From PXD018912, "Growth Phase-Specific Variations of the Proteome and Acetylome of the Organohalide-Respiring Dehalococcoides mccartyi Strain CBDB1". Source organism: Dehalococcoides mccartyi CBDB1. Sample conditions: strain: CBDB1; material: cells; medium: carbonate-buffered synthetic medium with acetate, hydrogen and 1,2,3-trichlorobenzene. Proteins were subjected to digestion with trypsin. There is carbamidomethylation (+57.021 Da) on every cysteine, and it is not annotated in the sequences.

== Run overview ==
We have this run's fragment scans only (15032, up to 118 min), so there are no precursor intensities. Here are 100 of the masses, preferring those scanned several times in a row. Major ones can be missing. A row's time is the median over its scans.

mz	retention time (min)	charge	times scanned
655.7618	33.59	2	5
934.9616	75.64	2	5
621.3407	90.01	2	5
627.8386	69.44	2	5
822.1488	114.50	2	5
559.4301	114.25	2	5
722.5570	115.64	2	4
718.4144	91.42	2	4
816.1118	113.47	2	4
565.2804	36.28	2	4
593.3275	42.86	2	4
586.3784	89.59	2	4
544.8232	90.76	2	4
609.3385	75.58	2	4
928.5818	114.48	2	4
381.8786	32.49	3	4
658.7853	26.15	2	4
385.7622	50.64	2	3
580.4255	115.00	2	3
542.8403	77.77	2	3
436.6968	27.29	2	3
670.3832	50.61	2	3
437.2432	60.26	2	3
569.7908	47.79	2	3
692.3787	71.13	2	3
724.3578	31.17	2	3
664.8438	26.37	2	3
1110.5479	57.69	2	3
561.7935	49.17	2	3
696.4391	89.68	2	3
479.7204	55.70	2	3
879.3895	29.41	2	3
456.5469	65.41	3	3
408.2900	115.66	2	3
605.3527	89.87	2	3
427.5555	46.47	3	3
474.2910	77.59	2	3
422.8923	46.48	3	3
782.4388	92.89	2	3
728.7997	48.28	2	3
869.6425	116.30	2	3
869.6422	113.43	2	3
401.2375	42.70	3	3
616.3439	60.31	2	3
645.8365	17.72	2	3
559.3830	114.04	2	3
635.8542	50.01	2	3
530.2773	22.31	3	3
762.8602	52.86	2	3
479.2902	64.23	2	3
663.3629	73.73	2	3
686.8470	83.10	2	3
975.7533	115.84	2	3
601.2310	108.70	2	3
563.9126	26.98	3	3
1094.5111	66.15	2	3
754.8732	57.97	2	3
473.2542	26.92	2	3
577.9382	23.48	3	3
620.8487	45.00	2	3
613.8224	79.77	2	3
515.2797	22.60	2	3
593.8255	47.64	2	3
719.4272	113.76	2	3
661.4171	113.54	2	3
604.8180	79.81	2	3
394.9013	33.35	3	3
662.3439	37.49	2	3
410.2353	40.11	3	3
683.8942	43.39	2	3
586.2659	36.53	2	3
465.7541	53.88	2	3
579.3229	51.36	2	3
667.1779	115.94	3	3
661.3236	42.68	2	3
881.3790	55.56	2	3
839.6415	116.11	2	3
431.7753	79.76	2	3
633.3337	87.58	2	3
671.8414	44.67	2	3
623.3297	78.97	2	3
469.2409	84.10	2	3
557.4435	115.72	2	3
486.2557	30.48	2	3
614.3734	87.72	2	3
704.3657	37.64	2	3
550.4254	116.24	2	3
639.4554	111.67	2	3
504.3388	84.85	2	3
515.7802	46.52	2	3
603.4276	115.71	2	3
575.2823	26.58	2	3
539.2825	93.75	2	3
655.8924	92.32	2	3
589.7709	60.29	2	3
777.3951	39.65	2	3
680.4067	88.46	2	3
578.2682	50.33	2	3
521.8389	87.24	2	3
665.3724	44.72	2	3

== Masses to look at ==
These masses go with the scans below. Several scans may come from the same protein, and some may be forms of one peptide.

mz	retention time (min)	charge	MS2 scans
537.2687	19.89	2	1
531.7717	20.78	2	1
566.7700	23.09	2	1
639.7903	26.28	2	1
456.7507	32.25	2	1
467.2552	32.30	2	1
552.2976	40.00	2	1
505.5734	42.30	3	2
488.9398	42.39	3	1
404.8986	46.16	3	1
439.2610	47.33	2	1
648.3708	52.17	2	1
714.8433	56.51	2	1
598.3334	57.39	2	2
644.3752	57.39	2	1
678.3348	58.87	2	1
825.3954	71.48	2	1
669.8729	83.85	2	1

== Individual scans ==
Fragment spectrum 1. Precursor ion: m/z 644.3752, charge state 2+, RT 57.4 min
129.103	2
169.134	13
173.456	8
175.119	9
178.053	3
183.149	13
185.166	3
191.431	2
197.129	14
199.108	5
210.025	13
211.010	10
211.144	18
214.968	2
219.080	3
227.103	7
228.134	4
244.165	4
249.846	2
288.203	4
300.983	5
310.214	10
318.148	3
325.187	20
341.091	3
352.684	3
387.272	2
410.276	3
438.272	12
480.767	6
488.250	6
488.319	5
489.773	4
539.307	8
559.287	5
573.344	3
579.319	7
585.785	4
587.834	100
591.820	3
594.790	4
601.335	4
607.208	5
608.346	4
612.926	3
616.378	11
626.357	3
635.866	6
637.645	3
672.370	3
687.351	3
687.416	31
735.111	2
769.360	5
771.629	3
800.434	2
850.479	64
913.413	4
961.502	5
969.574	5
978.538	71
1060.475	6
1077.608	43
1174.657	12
Best match: IPVQYAQTVIR
Posterior probability: 99%
Annotated peaks: y10++ at 587.83, y8 at 978.54, y7 at 850.48, y9 at 1077.61, y6 at 687.42, int. PVQ at 325.19, b2 at 211.14, int. PV at 197.13, a2 at 183.15, int. PV-CO at 169.13, b4 at 438.27, y10 at 1174.66, y5 at 616.38, b3 at 310.21, y1 at 175.12, y9++ at 539.31, y10-NH3++ at 579.32, y8-H2O++ at 480.77, parent-NH3++ at 635.87, int. PVQY at 488.25, int. PVQYA at 559.29, y4 at 488.32, y2 at 288.20, b5 at 601.34, int. VQ at 228.13, y8++ at 489.77, int. PVQYAQ at 687.35, b6 at 672.37, a4 at 410.28, a5 at 573.34, b7 at 800.43, y3 at 387.27

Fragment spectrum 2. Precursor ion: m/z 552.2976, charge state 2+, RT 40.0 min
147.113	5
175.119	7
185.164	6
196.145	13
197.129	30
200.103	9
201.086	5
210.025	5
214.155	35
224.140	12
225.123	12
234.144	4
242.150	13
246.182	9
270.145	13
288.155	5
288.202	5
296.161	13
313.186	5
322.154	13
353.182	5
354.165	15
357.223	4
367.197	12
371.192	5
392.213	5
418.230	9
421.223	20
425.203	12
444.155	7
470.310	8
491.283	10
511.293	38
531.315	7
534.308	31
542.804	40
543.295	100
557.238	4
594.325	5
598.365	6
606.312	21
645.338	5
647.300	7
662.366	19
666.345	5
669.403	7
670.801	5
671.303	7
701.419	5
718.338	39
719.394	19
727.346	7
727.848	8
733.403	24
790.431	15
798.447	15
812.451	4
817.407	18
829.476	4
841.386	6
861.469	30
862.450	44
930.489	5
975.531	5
Best match: QLEAQLVM[+15.9949]R
Posterior probability: 99%
Annotated peaks: parent-H2O++ at 543.30, y7 at 862.45, a2 at 214.16, y4 at 534.31, y6 at 733.40, y3 at 421.22, y5 at 662.37, y7-CH4SO at 798.45, b3-NH3 at 354.17, b2 at 242.15, y2 at 322.15, b4-NH3 at 425.20, b2-NH3 at 225.12, b2-H2O at 224.14, int. AQ at 200.10, y4-CH4SO at 470.31, y1 at 175.12, y6-CH4SO at 669.40, y5-CH4SO at 598.37, b6-NH3 at 666.35, b3-H2O at 353.18, int. EA at 201.09, y8 at 975.53, b3 at 371.19, y5-NH3 at 645.34, y3-CH4SO at 357.22
Further peaks fit a co-eluting peptide: QIAAIDVGTSK (2+), giving y1 at 147.11, y2 at 234.14, b3 at 313.19, y4 at 392.21, y5 at 491.28, y6 at 606.31, y7 at 719.39, y8 at 790.43, y9 at 861.47

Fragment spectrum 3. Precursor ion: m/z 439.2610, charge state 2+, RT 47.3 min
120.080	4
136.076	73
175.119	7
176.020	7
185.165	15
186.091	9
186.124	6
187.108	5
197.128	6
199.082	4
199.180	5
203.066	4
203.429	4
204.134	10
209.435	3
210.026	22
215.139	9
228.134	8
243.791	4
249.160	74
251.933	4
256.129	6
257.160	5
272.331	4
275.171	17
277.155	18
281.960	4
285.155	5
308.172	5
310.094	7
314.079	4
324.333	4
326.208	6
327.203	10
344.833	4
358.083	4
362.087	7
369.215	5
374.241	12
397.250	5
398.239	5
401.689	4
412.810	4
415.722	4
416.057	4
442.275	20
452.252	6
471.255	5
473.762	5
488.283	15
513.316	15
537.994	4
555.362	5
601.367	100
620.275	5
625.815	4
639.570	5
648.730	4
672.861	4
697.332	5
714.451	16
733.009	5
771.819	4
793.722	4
Best match: YLLNVAGK
Posterior probability: 98%
Annotated peaks: y6 at 601.37, a2 at 249.16, Y immonium at 136.08, b2 at 277.16, y3 at 275.17, y7 at 714.45, y5 at 488.28, y4 at 374.24, y2 at 204.13, int. LNV at 327.20, int. LN at 228.13, y2-H2O at 186.12, y5-NH3 at 471.26, y2-NH3 at 187.11, int. LNVA at 398.24, y3-H2O at 257.16, int. NVA at 285.16

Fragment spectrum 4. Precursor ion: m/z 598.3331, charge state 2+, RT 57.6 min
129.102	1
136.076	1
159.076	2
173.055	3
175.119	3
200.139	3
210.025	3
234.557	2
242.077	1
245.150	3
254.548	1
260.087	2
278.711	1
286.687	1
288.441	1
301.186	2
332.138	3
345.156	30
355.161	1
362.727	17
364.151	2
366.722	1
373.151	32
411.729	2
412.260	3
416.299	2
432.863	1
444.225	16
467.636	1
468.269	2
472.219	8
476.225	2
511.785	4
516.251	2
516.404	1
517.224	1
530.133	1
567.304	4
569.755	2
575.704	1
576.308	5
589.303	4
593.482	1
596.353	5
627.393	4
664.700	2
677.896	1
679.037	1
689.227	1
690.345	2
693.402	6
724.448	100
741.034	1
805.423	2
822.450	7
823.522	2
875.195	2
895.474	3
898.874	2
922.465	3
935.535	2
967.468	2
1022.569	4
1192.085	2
Best match: [-17.0265]-QGGFVPGIRPGK
Posterior probability: 90%
Annotated peaks: y7 at 724.45, b4 at 373.15, a4 at 345.16, y7++ at 362.73, a5 at 444.23, b5 at 472.22, y6 at 627.39, y8++ at 412.26, b9 at 895.47, y8 at 823.52, y3 at 301.19, y1-H2O at 129.10

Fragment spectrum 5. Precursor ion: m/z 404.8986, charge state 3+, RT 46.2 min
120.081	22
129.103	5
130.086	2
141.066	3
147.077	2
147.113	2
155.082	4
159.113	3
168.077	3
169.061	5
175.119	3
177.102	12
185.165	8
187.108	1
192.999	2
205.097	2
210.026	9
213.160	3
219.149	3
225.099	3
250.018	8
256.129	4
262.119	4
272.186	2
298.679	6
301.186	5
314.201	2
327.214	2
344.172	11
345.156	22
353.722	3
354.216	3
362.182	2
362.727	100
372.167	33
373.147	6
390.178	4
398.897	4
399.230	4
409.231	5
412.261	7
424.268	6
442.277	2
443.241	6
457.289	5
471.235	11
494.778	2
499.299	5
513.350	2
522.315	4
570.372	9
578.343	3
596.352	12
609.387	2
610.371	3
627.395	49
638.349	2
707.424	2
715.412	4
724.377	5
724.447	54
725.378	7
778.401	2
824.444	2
Against scan 4, this peptide measures about 17.02 Da heavier. Recurring here: scan 4's y3, y6, y7, y7++ and y8++. Shifted by that mass: scan 4's b4 to 390.18.
Best match: QGGFVPGIRPGK
Posterior probability: 99%
Annotated peaks: y7++ at 362.73, y7 at 724.45, y6 at 627.40, b4-H2O at 372.17, F immonium at 120.08, int. GF-CO at 177.10, b5-H2O at 471.24, y5 at 570.37, y8++ at 412.26, b4-NH3 at 373.15, int. PGIR at 424.27, y3 at 301.19, b2-NH3 at 169.06, y1-H2O at 129.10, y4 at 457.29, int. GGF at 262.12, parent-H2O+++ at 398.90, parent-H2O+++ isotope at 399.23, b4 at 390.18, int. PG at 155.08, y6-NH3 at 610.37, y7-NH3++ at 354.22, int. PGIRPG at 578.34, b2-H2O at 168.08, b3-H2O at 225.10, int. GF at 205.10, int. GIR at 327.21, a4 at 362.18, y1 at 147.11, y7-NH3 at 707.42, y6++ at 314.20, y1-NH3 at 130.09, y2-NH3 at 187.11

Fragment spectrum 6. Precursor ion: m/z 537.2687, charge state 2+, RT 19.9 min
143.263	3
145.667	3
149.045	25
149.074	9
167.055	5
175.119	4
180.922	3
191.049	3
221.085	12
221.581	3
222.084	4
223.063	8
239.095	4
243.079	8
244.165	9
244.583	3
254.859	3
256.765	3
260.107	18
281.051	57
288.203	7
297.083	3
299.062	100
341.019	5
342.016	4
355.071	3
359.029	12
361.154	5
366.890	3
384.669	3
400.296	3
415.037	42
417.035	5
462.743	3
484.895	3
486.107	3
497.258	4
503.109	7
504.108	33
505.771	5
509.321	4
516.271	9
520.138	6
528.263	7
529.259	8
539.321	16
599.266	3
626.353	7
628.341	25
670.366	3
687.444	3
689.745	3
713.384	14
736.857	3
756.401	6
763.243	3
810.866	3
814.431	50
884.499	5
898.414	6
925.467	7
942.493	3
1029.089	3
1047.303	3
Best match: MQTSSPPTPK
Posterior probability: 99%
Annotated peaks: y8 at 814.43, b2 at 260.11, y5 at 539.32, y7 at 713.38, y2 at 244.17, b2-NH3 at 243.08, y6 at 626.35, parent-H2O++ at 528.26, y9-NH3 at 925.47, b3 at 361.15, y9-H2O++ at 462.74, y9 at 942.49

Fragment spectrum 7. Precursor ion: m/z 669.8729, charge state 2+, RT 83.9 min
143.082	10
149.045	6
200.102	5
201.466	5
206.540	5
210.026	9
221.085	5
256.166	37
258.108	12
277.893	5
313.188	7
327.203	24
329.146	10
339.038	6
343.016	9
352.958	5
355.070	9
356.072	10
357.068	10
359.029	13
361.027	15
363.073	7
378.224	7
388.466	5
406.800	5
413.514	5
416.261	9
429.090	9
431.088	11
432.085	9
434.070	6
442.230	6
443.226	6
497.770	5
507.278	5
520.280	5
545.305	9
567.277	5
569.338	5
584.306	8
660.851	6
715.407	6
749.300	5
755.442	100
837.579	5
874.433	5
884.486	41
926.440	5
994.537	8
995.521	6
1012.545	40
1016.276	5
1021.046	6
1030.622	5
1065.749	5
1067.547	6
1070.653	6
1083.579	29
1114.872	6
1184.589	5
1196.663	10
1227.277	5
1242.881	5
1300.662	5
Best match: [+43.0058]-VLAQEPIELQR
Posterior probability: 85%
Annotated peaks: y6 at 755.44, y7 at 884.49, y8 at 1012.55, b2 at 256.17, y9 at 1083.58, b3 at 327.20, int. QE at 258.11, b1 at 143.08, y10 at 1196.66, int. AQE at 329.15, y3 at 416.26, y4 at 545.31, b5 at 584.31, y8-H2O at 994.54, y6++ at 378.22, int. LAQ at 313.19, int. LAQE at 442.23, y8-NH3 at 995.52, b5-NH3 at 567.28, y8-H2O++ at 497.77, int. AQ at 200.10

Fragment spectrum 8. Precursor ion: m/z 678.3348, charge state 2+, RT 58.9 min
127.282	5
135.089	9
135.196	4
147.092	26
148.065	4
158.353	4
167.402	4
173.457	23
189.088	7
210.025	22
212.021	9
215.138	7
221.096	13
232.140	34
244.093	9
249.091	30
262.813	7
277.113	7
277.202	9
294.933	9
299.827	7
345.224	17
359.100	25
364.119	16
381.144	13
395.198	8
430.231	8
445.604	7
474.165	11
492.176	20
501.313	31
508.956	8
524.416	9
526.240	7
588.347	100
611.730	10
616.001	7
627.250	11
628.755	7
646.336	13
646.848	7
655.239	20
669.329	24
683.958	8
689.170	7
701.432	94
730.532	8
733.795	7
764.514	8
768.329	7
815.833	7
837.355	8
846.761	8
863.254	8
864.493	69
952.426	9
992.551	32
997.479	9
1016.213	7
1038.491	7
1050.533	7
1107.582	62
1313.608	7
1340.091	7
Best match: M[+15.9949]TDQYLSGVIGR
Posterior probability: 99%
Annotated peaks: y6 at 588.35, y7 at 701.43, y8 at 864.49, y10 at 1107.58, y2 at 232.14, y9 at 992.55, y5 at 501.31, b2 at 249.09, parent-H2O++ at 669.33, b5 at 655.24, b4 at 492.18, y3 at 345.22, b3 at 364.12, parent-CH4SO++ at 646.34, a2 at 221.10, b4-H2O at 474.17, int. DQ at 244.09, b6 at 768.33

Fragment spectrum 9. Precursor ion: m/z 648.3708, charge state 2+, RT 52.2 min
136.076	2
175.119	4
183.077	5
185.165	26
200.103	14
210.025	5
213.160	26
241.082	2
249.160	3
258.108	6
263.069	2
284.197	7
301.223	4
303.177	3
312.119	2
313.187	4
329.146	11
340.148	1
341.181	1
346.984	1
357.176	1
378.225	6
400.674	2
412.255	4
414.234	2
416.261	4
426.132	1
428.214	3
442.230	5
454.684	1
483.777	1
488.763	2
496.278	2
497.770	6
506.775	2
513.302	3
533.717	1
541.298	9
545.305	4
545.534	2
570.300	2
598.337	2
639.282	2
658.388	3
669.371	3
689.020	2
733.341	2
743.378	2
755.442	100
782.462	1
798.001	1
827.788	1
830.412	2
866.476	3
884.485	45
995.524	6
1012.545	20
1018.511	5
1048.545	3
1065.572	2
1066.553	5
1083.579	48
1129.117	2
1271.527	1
Compared with scan 7, this peptide measures about 43.00 Da lighter. Shared peaks include scan 7's y3, y4, y6, y6++, y7, y8 and y9. Shifted by that mass: that scan's b2 to 213.16, b3 to 284.20, b5 to 541.30.
Best match: VLAQEPIELQR
Posterior probability: 99%
Annotated peaks: y6 at 755.44, y9 at 1083.58, y7 at 884.49, a2 at 185.17, b2 at 213.16, y8 at 1012.55, int. AQ at 200.10, int. AQE at 329.15, b5 at 541.30, b3 at 284.20, y8-H2O++ at 497.77, int. QE at 258.11, y8-NH3 at 995.52, y6++ at 378.23, int. LAQE at 442.23, y9-NH3 at 1066.55, y3 at 416.26, b4 at 412.26, int. LAQ at 313.19, y4 at 545.31, y1 at 175.12, y5 at 658.39, y2 at 303.18, a5 at 513.30, y7-H2O at 866.48, y8++ at 506.78, y9-H2O at 1065.57

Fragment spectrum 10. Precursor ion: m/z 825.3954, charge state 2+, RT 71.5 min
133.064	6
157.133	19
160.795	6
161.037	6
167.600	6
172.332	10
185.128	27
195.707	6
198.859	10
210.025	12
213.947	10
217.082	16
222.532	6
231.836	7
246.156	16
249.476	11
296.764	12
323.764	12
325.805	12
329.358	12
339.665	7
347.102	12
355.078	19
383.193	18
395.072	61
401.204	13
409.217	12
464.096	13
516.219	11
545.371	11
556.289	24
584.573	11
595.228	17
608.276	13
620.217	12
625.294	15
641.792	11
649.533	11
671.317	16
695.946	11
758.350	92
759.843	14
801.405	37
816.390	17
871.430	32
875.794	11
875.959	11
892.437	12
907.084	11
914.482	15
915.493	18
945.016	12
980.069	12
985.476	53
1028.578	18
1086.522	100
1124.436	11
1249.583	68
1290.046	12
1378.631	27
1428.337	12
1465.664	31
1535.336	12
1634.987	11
Best match: IASEYTNISDFYAR
Posterior probability: 99%
Annotated peaks: y9 at 1086.52, y6 at 758.35, y10 at 1249.58, y8 at 985.48, y7 at 871.43, y12 at 1465.66, b2 at 185.13, y11 at 1378.63, y4 at 556.29, a2 at 157.13, b4-H2O at 383.19, parent-H2O++ at 816.39, y2 at 246.16, int. SE at 217.08, y5 at 671.32, y10++ at 625.29, y13-H2O++ at 759.84, b4 at 401.20, b8 at 892.44, y3 at 409.22

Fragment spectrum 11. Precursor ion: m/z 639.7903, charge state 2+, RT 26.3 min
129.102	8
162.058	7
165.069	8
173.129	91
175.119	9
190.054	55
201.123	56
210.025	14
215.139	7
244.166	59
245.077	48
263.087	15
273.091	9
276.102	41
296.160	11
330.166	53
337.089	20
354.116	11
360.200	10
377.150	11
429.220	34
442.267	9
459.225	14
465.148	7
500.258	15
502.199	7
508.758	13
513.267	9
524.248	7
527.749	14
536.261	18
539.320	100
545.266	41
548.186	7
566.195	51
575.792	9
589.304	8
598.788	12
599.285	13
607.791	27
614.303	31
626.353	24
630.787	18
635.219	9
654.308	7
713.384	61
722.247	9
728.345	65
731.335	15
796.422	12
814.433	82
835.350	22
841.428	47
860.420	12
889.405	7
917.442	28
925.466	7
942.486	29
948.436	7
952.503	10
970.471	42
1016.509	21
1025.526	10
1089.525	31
Compared with scan 6, this peptide measures about 205.04 Da heavier. Shared peaks include that scan's y2, y5, y6, y7, y8 and y9. Shifted by that mass: that scan's b2 to 465.15 (b3 here), b3 to 566.20 (b4 here).
Best match: [+42.0106]-M[+15.9949]M[+15.9949]QTSSPPTPK
Posterior probability: 99%
Annotated peaks: y5 at 539.32, y8 at 814.43, y7 at 713.38, y2 at 244.17, b1 at 190.05, b4 at 566.20, int. M[+15.9949]Q at 276.10, y10++ at 545.27, y10 at 1089.53, y9 at 942.49, parent-CH4SO++ at 607.79, y6 at 626.35, b2 at 337.09, y10-H2O++ at 536.26, parent-H2O++ at 630.79, y8-H2O at 796.42, int. PPT at 296.16, int. M[+15.9949]QT at 377.15, y10-CH4SO at 1025.53, b6-H2O at 722.25, b2-CH4SO at 273.09, b5-H2O at 635.22, y10-CH4SO++ at 513.27, y4 at 442.27, y1-H2O at 129.10, y9-NH3 at 925.47, b4-CH4SO at 502.20, b4-H2O at 548.19, b3 at 465.15, a1 at 162.06

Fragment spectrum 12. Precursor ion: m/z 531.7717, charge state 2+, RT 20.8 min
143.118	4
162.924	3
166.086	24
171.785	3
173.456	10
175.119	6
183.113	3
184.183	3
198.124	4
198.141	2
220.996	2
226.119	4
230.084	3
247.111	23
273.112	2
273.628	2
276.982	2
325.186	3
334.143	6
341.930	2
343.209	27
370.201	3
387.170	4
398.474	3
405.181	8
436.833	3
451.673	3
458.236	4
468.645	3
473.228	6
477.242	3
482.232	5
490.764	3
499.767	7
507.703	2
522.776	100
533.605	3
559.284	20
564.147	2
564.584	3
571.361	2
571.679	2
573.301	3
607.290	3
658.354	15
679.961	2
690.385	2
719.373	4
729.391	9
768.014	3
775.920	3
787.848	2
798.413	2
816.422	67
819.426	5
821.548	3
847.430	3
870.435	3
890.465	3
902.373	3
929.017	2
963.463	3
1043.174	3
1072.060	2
Best match: VM[+15.9949]SAVTDPAR
Posterior probability: 90%
Annotated peaks: y8 at 816.42, y3 at 343.21, b2 at 247.11, y5 at 559.28, y6 at 658.35, y7 at 729.39, b4 at 405.18, parent-CH4SO++ at 499.77, b3 at 334.14, y1 at 175.12, y9-H2O++ at 473.23, y9++ at 482.23, b4-H2O at 387.17, y4 at 458.24, b2-CH4SO at 183.11, y9 at 963.46, y8-H2O at 798.41

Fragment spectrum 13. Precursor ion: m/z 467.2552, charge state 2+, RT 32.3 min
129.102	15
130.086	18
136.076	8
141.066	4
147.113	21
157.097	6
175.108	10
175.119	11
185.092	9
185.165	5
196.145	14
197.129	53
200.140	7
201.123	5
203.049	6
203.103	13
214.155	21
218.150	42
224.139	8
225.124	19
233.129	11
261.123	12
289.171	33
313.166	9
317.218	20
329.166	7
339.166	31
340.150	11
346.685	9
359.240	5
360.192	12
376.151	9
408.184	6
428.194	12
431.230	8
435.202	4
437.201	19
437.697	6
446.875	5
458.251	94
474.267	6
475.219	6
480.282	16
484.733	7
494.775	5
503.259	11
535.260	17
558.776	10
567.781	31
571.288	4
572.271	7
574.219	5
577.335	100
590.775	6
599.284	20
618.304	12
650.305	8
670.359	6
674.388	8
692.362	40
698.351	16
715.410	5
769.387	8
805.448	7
Best match: QLDPYVAK
Posterior probability: 99%
Annotated peaks: y5 at 577.34, parent-H2O++ at 458.25, y2 at 218.15, y6 at 692.36, y5++ at 289.17, b3-H2O at 339.17, a2 at 214.16, y1 at 147.11, y3 at 317.22, b5-H2O at 599.28, b2-NH3 at 225.12, b4-NH3 at 437.20, y1-NH3 at 130.09, y4 at 480.28, b6-H2O at 698.35, y1-H2O at 129.10, int. PY at 261.12, int. PYV at 360.19, int. PY-CO at 233.13, b3-NH3 at 340.15, y6++ at 346.69, int. DPY at 376.15, int. PYVA at 431.23, b7-H2O at 769.39, b2-H2O at 224.14, Y immonium at 136.08, y2-H2O at 200.14, y7 at 805.45, int. DPYV at 475.22, y2-NH3 at 201.12

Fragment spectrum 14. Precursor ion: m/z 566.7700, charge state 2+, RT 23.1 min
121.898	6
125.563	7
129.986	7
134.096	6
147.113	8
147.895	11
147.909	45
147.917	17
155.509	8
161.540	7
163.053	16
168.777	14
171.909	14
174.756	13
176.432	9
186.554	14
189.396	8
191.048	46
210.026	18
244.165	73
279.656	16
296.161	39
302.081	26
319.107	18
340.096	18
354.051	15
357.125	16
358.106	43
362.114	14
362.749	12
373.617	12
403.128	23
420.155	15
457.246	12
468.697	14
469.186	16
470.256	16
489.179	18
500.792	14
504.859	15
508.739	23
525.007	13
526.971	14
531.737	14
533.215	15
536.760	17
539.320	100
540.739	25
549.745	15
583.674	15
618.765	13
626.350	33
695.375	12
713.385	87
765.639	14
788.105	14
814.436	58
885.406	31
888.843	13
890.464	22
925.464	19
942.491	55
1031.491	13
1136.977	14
Compared with scan 6, the neutral mass is about 59.00 Da heavier. The peaks in common include that scan's y2, y5, y6, y7, y8 and y9. Moved by the same mass: that scan's b2 to 319.11, b3 to 420.16.
Best match: [+43.0058]-M[+15.9949]QTSSPPTPK
Posterior probability: 90%
Annotated peaks: y5 at 539.32, y7 at 713.39, y2 at 244.17, y8 at 814.44, y9 at 942.49, b1 at 191.05, int. PPT at 296.16, y6 at 626.35, b2-NH3 at 302.08, b3-NH3 at 403.13, y9-NH3 at 925.46, b4-H2O at 489.18, b2 at 319.11, a1 at 163.05, b3 at 420.16, y7-H2O at 695.38, y1 at 147.11

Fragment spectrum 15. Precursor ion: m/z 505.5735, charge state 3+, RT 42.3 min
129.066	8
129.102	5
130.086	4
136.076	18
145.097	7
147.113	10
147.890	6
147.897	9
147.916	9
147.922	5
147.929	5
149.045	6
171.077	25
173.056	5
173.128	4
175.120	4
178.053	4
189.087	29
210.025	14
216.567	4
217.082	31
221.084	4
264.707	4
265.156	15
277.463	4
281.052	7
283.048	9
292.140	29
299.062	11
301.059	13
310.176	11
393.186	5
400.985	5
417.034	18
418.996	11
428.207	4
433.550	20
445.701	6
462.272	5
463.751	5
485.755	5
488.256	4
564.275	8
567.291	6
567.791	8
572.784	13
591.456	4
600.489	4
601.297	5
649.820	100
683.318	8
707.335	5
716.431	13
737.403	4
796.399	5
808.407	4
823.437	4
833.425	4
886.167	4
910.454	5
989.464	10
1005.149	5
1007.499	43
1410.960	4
Best match: TDPGHPNICNVYK
Posterior probability: 99%
Annotated peaks: y11++ at 649.82, y8 at 1007.50, b2 at 217.08, a2 at 189.09, int. PGH at 292.14, y11+++ at 433.55, Y immonium at 136.08, y9++ at 572.78, y2 at 310.18, y1 at 147.11, y9-NH3++ at 564.28, y5 at 683.32, y12++ at 707.34, y7 at 910.45, y6 at 796.40, y10++ at 601.30, y1-H2O at 129.10, y1-NH3 at 130.09

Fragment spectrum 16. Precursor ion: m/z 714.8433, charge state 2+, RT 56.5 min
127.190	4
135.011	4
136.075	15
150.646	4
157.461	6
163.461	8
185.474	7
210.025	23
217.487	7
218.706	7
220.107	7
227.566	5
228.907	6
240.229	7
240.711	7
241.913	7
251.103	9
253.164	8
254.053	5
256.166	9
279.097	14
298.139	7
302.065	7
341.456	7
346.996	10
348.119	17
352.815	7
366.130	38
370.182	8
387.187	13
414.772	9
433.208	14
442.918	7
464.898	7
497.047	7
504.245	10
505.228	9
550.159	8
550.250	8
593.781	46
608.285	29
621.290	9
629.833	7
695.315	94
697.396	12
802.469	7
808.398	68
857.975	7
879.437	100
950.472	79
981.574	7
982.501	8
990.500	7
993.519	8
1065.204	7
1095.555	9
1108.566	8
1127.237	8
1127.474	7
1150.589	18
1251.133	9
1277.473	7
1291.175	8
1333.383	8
Best match: YDSLAALSACTTR
Posterior probability: 99%
Annotated peaks: y8 at 879.44, y6 at 695.32, y9 at 950.47, y7 at 808.40, b3 at 366.13, y5 at 608.29, y11 at 1150.59, b3-H2O at 348.12, Y immonium at 136.08, b2 at 279.10, int. DSLA at 387.19, b6 at 621.29, a2 at 251.10, int. LAA at 256.17, b5 at 550.25

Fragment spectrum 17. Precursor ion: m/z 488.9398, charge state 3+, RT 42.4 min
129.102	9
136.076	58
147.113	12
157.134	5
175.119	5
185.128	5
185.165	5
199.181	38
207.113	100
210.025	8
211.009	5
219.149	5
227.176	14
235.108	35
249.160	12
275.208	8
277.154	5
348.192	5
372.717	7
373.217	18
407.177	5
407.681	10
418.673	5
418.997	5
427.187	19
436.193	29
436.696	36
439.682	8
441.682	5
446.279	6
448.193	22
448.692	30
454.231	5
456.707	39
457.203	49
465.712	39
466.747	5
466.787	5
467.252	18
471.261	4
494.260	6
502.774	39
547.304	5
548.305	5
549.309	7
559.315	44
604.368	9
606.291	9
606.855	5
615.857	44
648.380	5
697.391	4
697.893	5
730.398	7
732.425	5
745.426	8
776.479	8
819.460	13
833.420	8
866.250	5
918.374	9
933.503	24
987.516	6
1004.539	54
Best match: AYLIANSQSLEKK
Posterior probability: 99%
Annotated peaks: a2 at 207.11, Y immonium at 136.08, y9 at 1004.54, y11++ at 615.86, y10++ at 559.32, y9++ at 502.77, int. LI-CO at 199.18, b2 at 235.11, y8 at 933.50, y8++ at 467.25, int. LI at 227.18, y7 at 819.46, y1 at 147.11, int. YL-CO at 249.16, y1-H2O at 129.10, y5 at 604.37, y2 at 275.21, y9-NH3++ at 494.26, y9-NH3 at 987.52, y12++ isotope at 697.89, int. YL at 277.15, y11-H2O++ at 606.86, b3 at 348.19, y6 at 732.43, int. IA-CO at 157.13, int. IA at 185.13, y12++ at 697.39

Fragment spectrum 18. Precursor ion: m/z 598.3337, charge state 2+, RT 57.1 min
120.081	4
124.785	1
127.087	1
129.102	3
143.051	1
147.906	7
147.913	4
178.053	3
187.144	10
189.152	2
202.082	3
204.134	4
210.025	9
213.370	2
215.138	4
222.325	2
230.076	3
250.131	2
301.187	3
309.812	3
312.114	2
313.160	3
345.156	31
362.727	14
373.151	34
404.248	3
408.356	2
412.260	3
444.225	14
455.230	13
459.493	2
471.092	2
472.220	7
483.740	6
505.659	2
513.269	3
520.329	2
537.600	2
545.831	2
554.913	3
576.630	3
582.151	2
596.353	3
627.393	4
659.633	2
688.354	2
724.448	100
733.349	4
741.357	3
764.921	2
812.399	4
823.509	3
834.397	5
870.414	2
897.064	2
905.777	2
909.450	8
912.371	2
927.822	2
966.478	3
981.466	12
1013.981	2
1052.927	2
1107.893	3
The same precursor as scan 4. Shared peaks include that scan's b4, b5, y3, y6, y7, y7++, y8 and y8++.
Best match: [-17.0265]-QGGFVPGIRPGK
Posterior probability: 90%
Annotated peaks: y7 at 724.45, b4 at 373.15, a4 at 345.16, a5 at 444.23, y7++ at 362.73, b5 at 472.22, F immonium at 120.08, y6 at 627.39, y2 at 204.13, y1-H2O at 129.10, y8 at 823.51, y8++ at 412.26, y3 at 301.19

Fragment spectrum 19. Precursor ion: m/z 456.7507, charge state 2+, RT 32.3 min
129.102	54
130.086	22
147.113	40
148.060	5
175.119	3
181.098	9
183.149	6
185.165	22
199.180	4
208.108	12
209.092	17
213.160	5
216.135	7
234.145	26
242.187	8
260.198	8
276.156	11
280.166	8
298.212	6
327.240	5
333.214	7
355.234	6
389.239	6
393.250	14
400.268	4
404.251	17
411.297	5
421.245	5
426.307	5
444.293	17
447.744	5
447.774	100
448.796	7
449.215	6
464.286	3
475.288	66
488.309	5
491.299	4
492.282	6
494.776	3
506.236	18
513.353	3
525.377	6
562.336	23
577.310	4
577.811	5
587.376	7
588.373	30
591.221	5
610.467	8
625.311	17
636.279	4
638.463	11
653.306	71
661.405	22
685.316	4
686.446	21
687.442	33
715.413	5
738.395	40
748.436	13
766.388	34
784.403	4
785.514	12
Best match: RYEGFIK
Posterior probability: 35%
Annotated peaks: b5 at 653.31, y1-H2O at 129.10, y1 at 147.11, a6 at 738.40, b6 at 766.39, y1-NH3 at 130.09, b4 at 506.24, a5 at 625.31, y2 at 260.20, y2-H2O at 242.19, b3 at 449.22, parent-H2O++ at 447.74, b5-NH3 at 636.28, y4 at 464.29
Further peaks fit a co-eluting peptide: KVVVVLKE (2+), giving y1 at 148.06, y2 at 276.16, b3 at 327.24, y3 at 389.24, b4 at 426.31, y4 at 488.31, b5 at 525.38, y5 at 587.38, b6 at 638.46, y6 at 686.45, y7 at 785.51

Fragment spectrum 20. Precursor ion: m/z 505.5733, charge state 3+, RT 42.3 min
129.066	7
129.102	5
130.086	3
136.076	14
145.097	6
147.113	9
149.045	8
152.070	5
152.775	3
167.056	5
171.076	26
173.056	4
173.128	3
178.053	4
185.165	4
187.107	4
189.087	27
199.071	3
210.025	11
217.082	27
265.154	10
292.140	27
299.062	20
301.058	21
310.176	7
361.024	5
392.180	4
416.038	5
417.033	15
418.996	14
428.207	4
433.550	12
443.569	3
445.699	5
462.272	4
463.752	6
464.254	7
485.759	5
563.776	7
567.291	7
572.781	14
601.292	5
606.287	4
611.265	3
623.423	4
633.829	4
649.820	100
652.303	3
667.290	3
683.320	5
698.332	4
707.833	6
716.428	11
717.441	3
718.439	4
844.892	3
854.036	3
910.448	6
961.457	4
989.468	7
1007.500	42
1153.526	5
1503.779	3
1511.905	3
The same precursor as scan 15 and at about the same time. The peaks in common include that scan's y2, y5, y7, y8, y9++, y10++, y11++ and y11+++.
Best match: TDPGHPNICNVYK
Posterior probability: 99%
Annotated peaks: y11++ at 649.82, y8 at 1007.50, a2 at 189.09, int. PGH at 292.14, b2 at 217.08, Y immonium at 136.08, y9++ at 572.78, y11+++ at 433.55, y1 at 147.11, y2 at 310.18, y7 at 910.45, y5 at 683.32, y10++ at 601.29, y1-H2O at 129.10, y12-H2O++ at 698.33, b2-H2O at 199.07, y1-NH3 at 130.09

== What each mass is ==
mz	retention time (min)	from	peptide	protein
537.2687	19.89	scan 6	MQTSSPPTPK	Major facilitator family transporter (A0A916KN14)
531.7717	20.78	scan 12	VM[+15.9949]SAVTDPAR	trpS
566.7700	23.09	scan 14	[+43.0058]-M[+15.9949]QTSSPPTPK	Major facilitator family transporter (A0A916KN14)
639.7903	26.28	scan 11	[+42.0106]-M[+15.9949]M[+15.9949]QTSSPPTPK	Major facilitator family transporter (A0A916KN14)
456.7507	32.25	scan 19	RYEGFIK (only a guess)	secY, if the peptide is right
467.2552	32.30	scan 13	QLDPYVAK	cbdbA276
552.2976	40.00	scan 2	QLEAQLVM[+15.9949]R	secY
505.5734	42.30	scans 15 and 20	TDPGHPNICNVYK	trpS
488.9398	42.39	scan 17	AYLIANSQSLEKK	cbdbA828
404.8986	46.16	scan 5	QGGFVPGIRPGK	secY
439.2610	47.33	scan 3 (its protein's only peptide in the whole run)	YLLNVAGK	rdhD (rests on one peptide)
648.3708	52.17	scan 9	VLAQEPIELQR	cbdbA276
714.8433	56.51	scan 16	YDSLAALSACTTR	cbdbA828
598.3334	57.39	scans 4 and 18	[-17.0265]-QGGFVPGIRPGK	secY
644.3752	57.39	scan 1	IPVQYAQTVIR	secY
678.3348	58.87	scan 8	M[+15.9949]TDQYLSGVIGR	secY
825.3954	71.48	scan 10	IASEYTNISDFYAR	cbdbA828
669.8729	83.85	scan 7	[+43.0058]-VLAQEPIELQR	cbdbA276

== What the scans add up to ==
- Scans 1, 2, 4, 5, 8 and 18: 4 peptides of Protein translocase subunit SecY (secY, A0A916KLY8). These scans cover residues 238-248, 352-375 and 423-431 of its 438 residues. Scan 19 may belong here too.
- Scans 6, 11 and 14: 2 peptides of Major facilitator family transporter (cbdbA1238, A0A916KN14). These scans cover residues 1-11 of its 468 residues.
- Scans 7, 9 and 13: 2 peptides of DNA-binding protein (cbdbA276, A0A916KLT1). These scans cover residues 98-116 of its 133 residues.
- Scans 10, 16 and 17: 3 peptides of ATP phosphoribosyltransferase (cbdbA828, A0A916KME3). These scans cover residues 110-122, 191-203 and 371-384 of its 468 residues.
- Scans 12, 15 and 20: 2 peptides of Tryptophan--tRNA ligase (trpS, A0A916KNI5). These scans cover residues 213-222 and 226-238 of its 323 residues.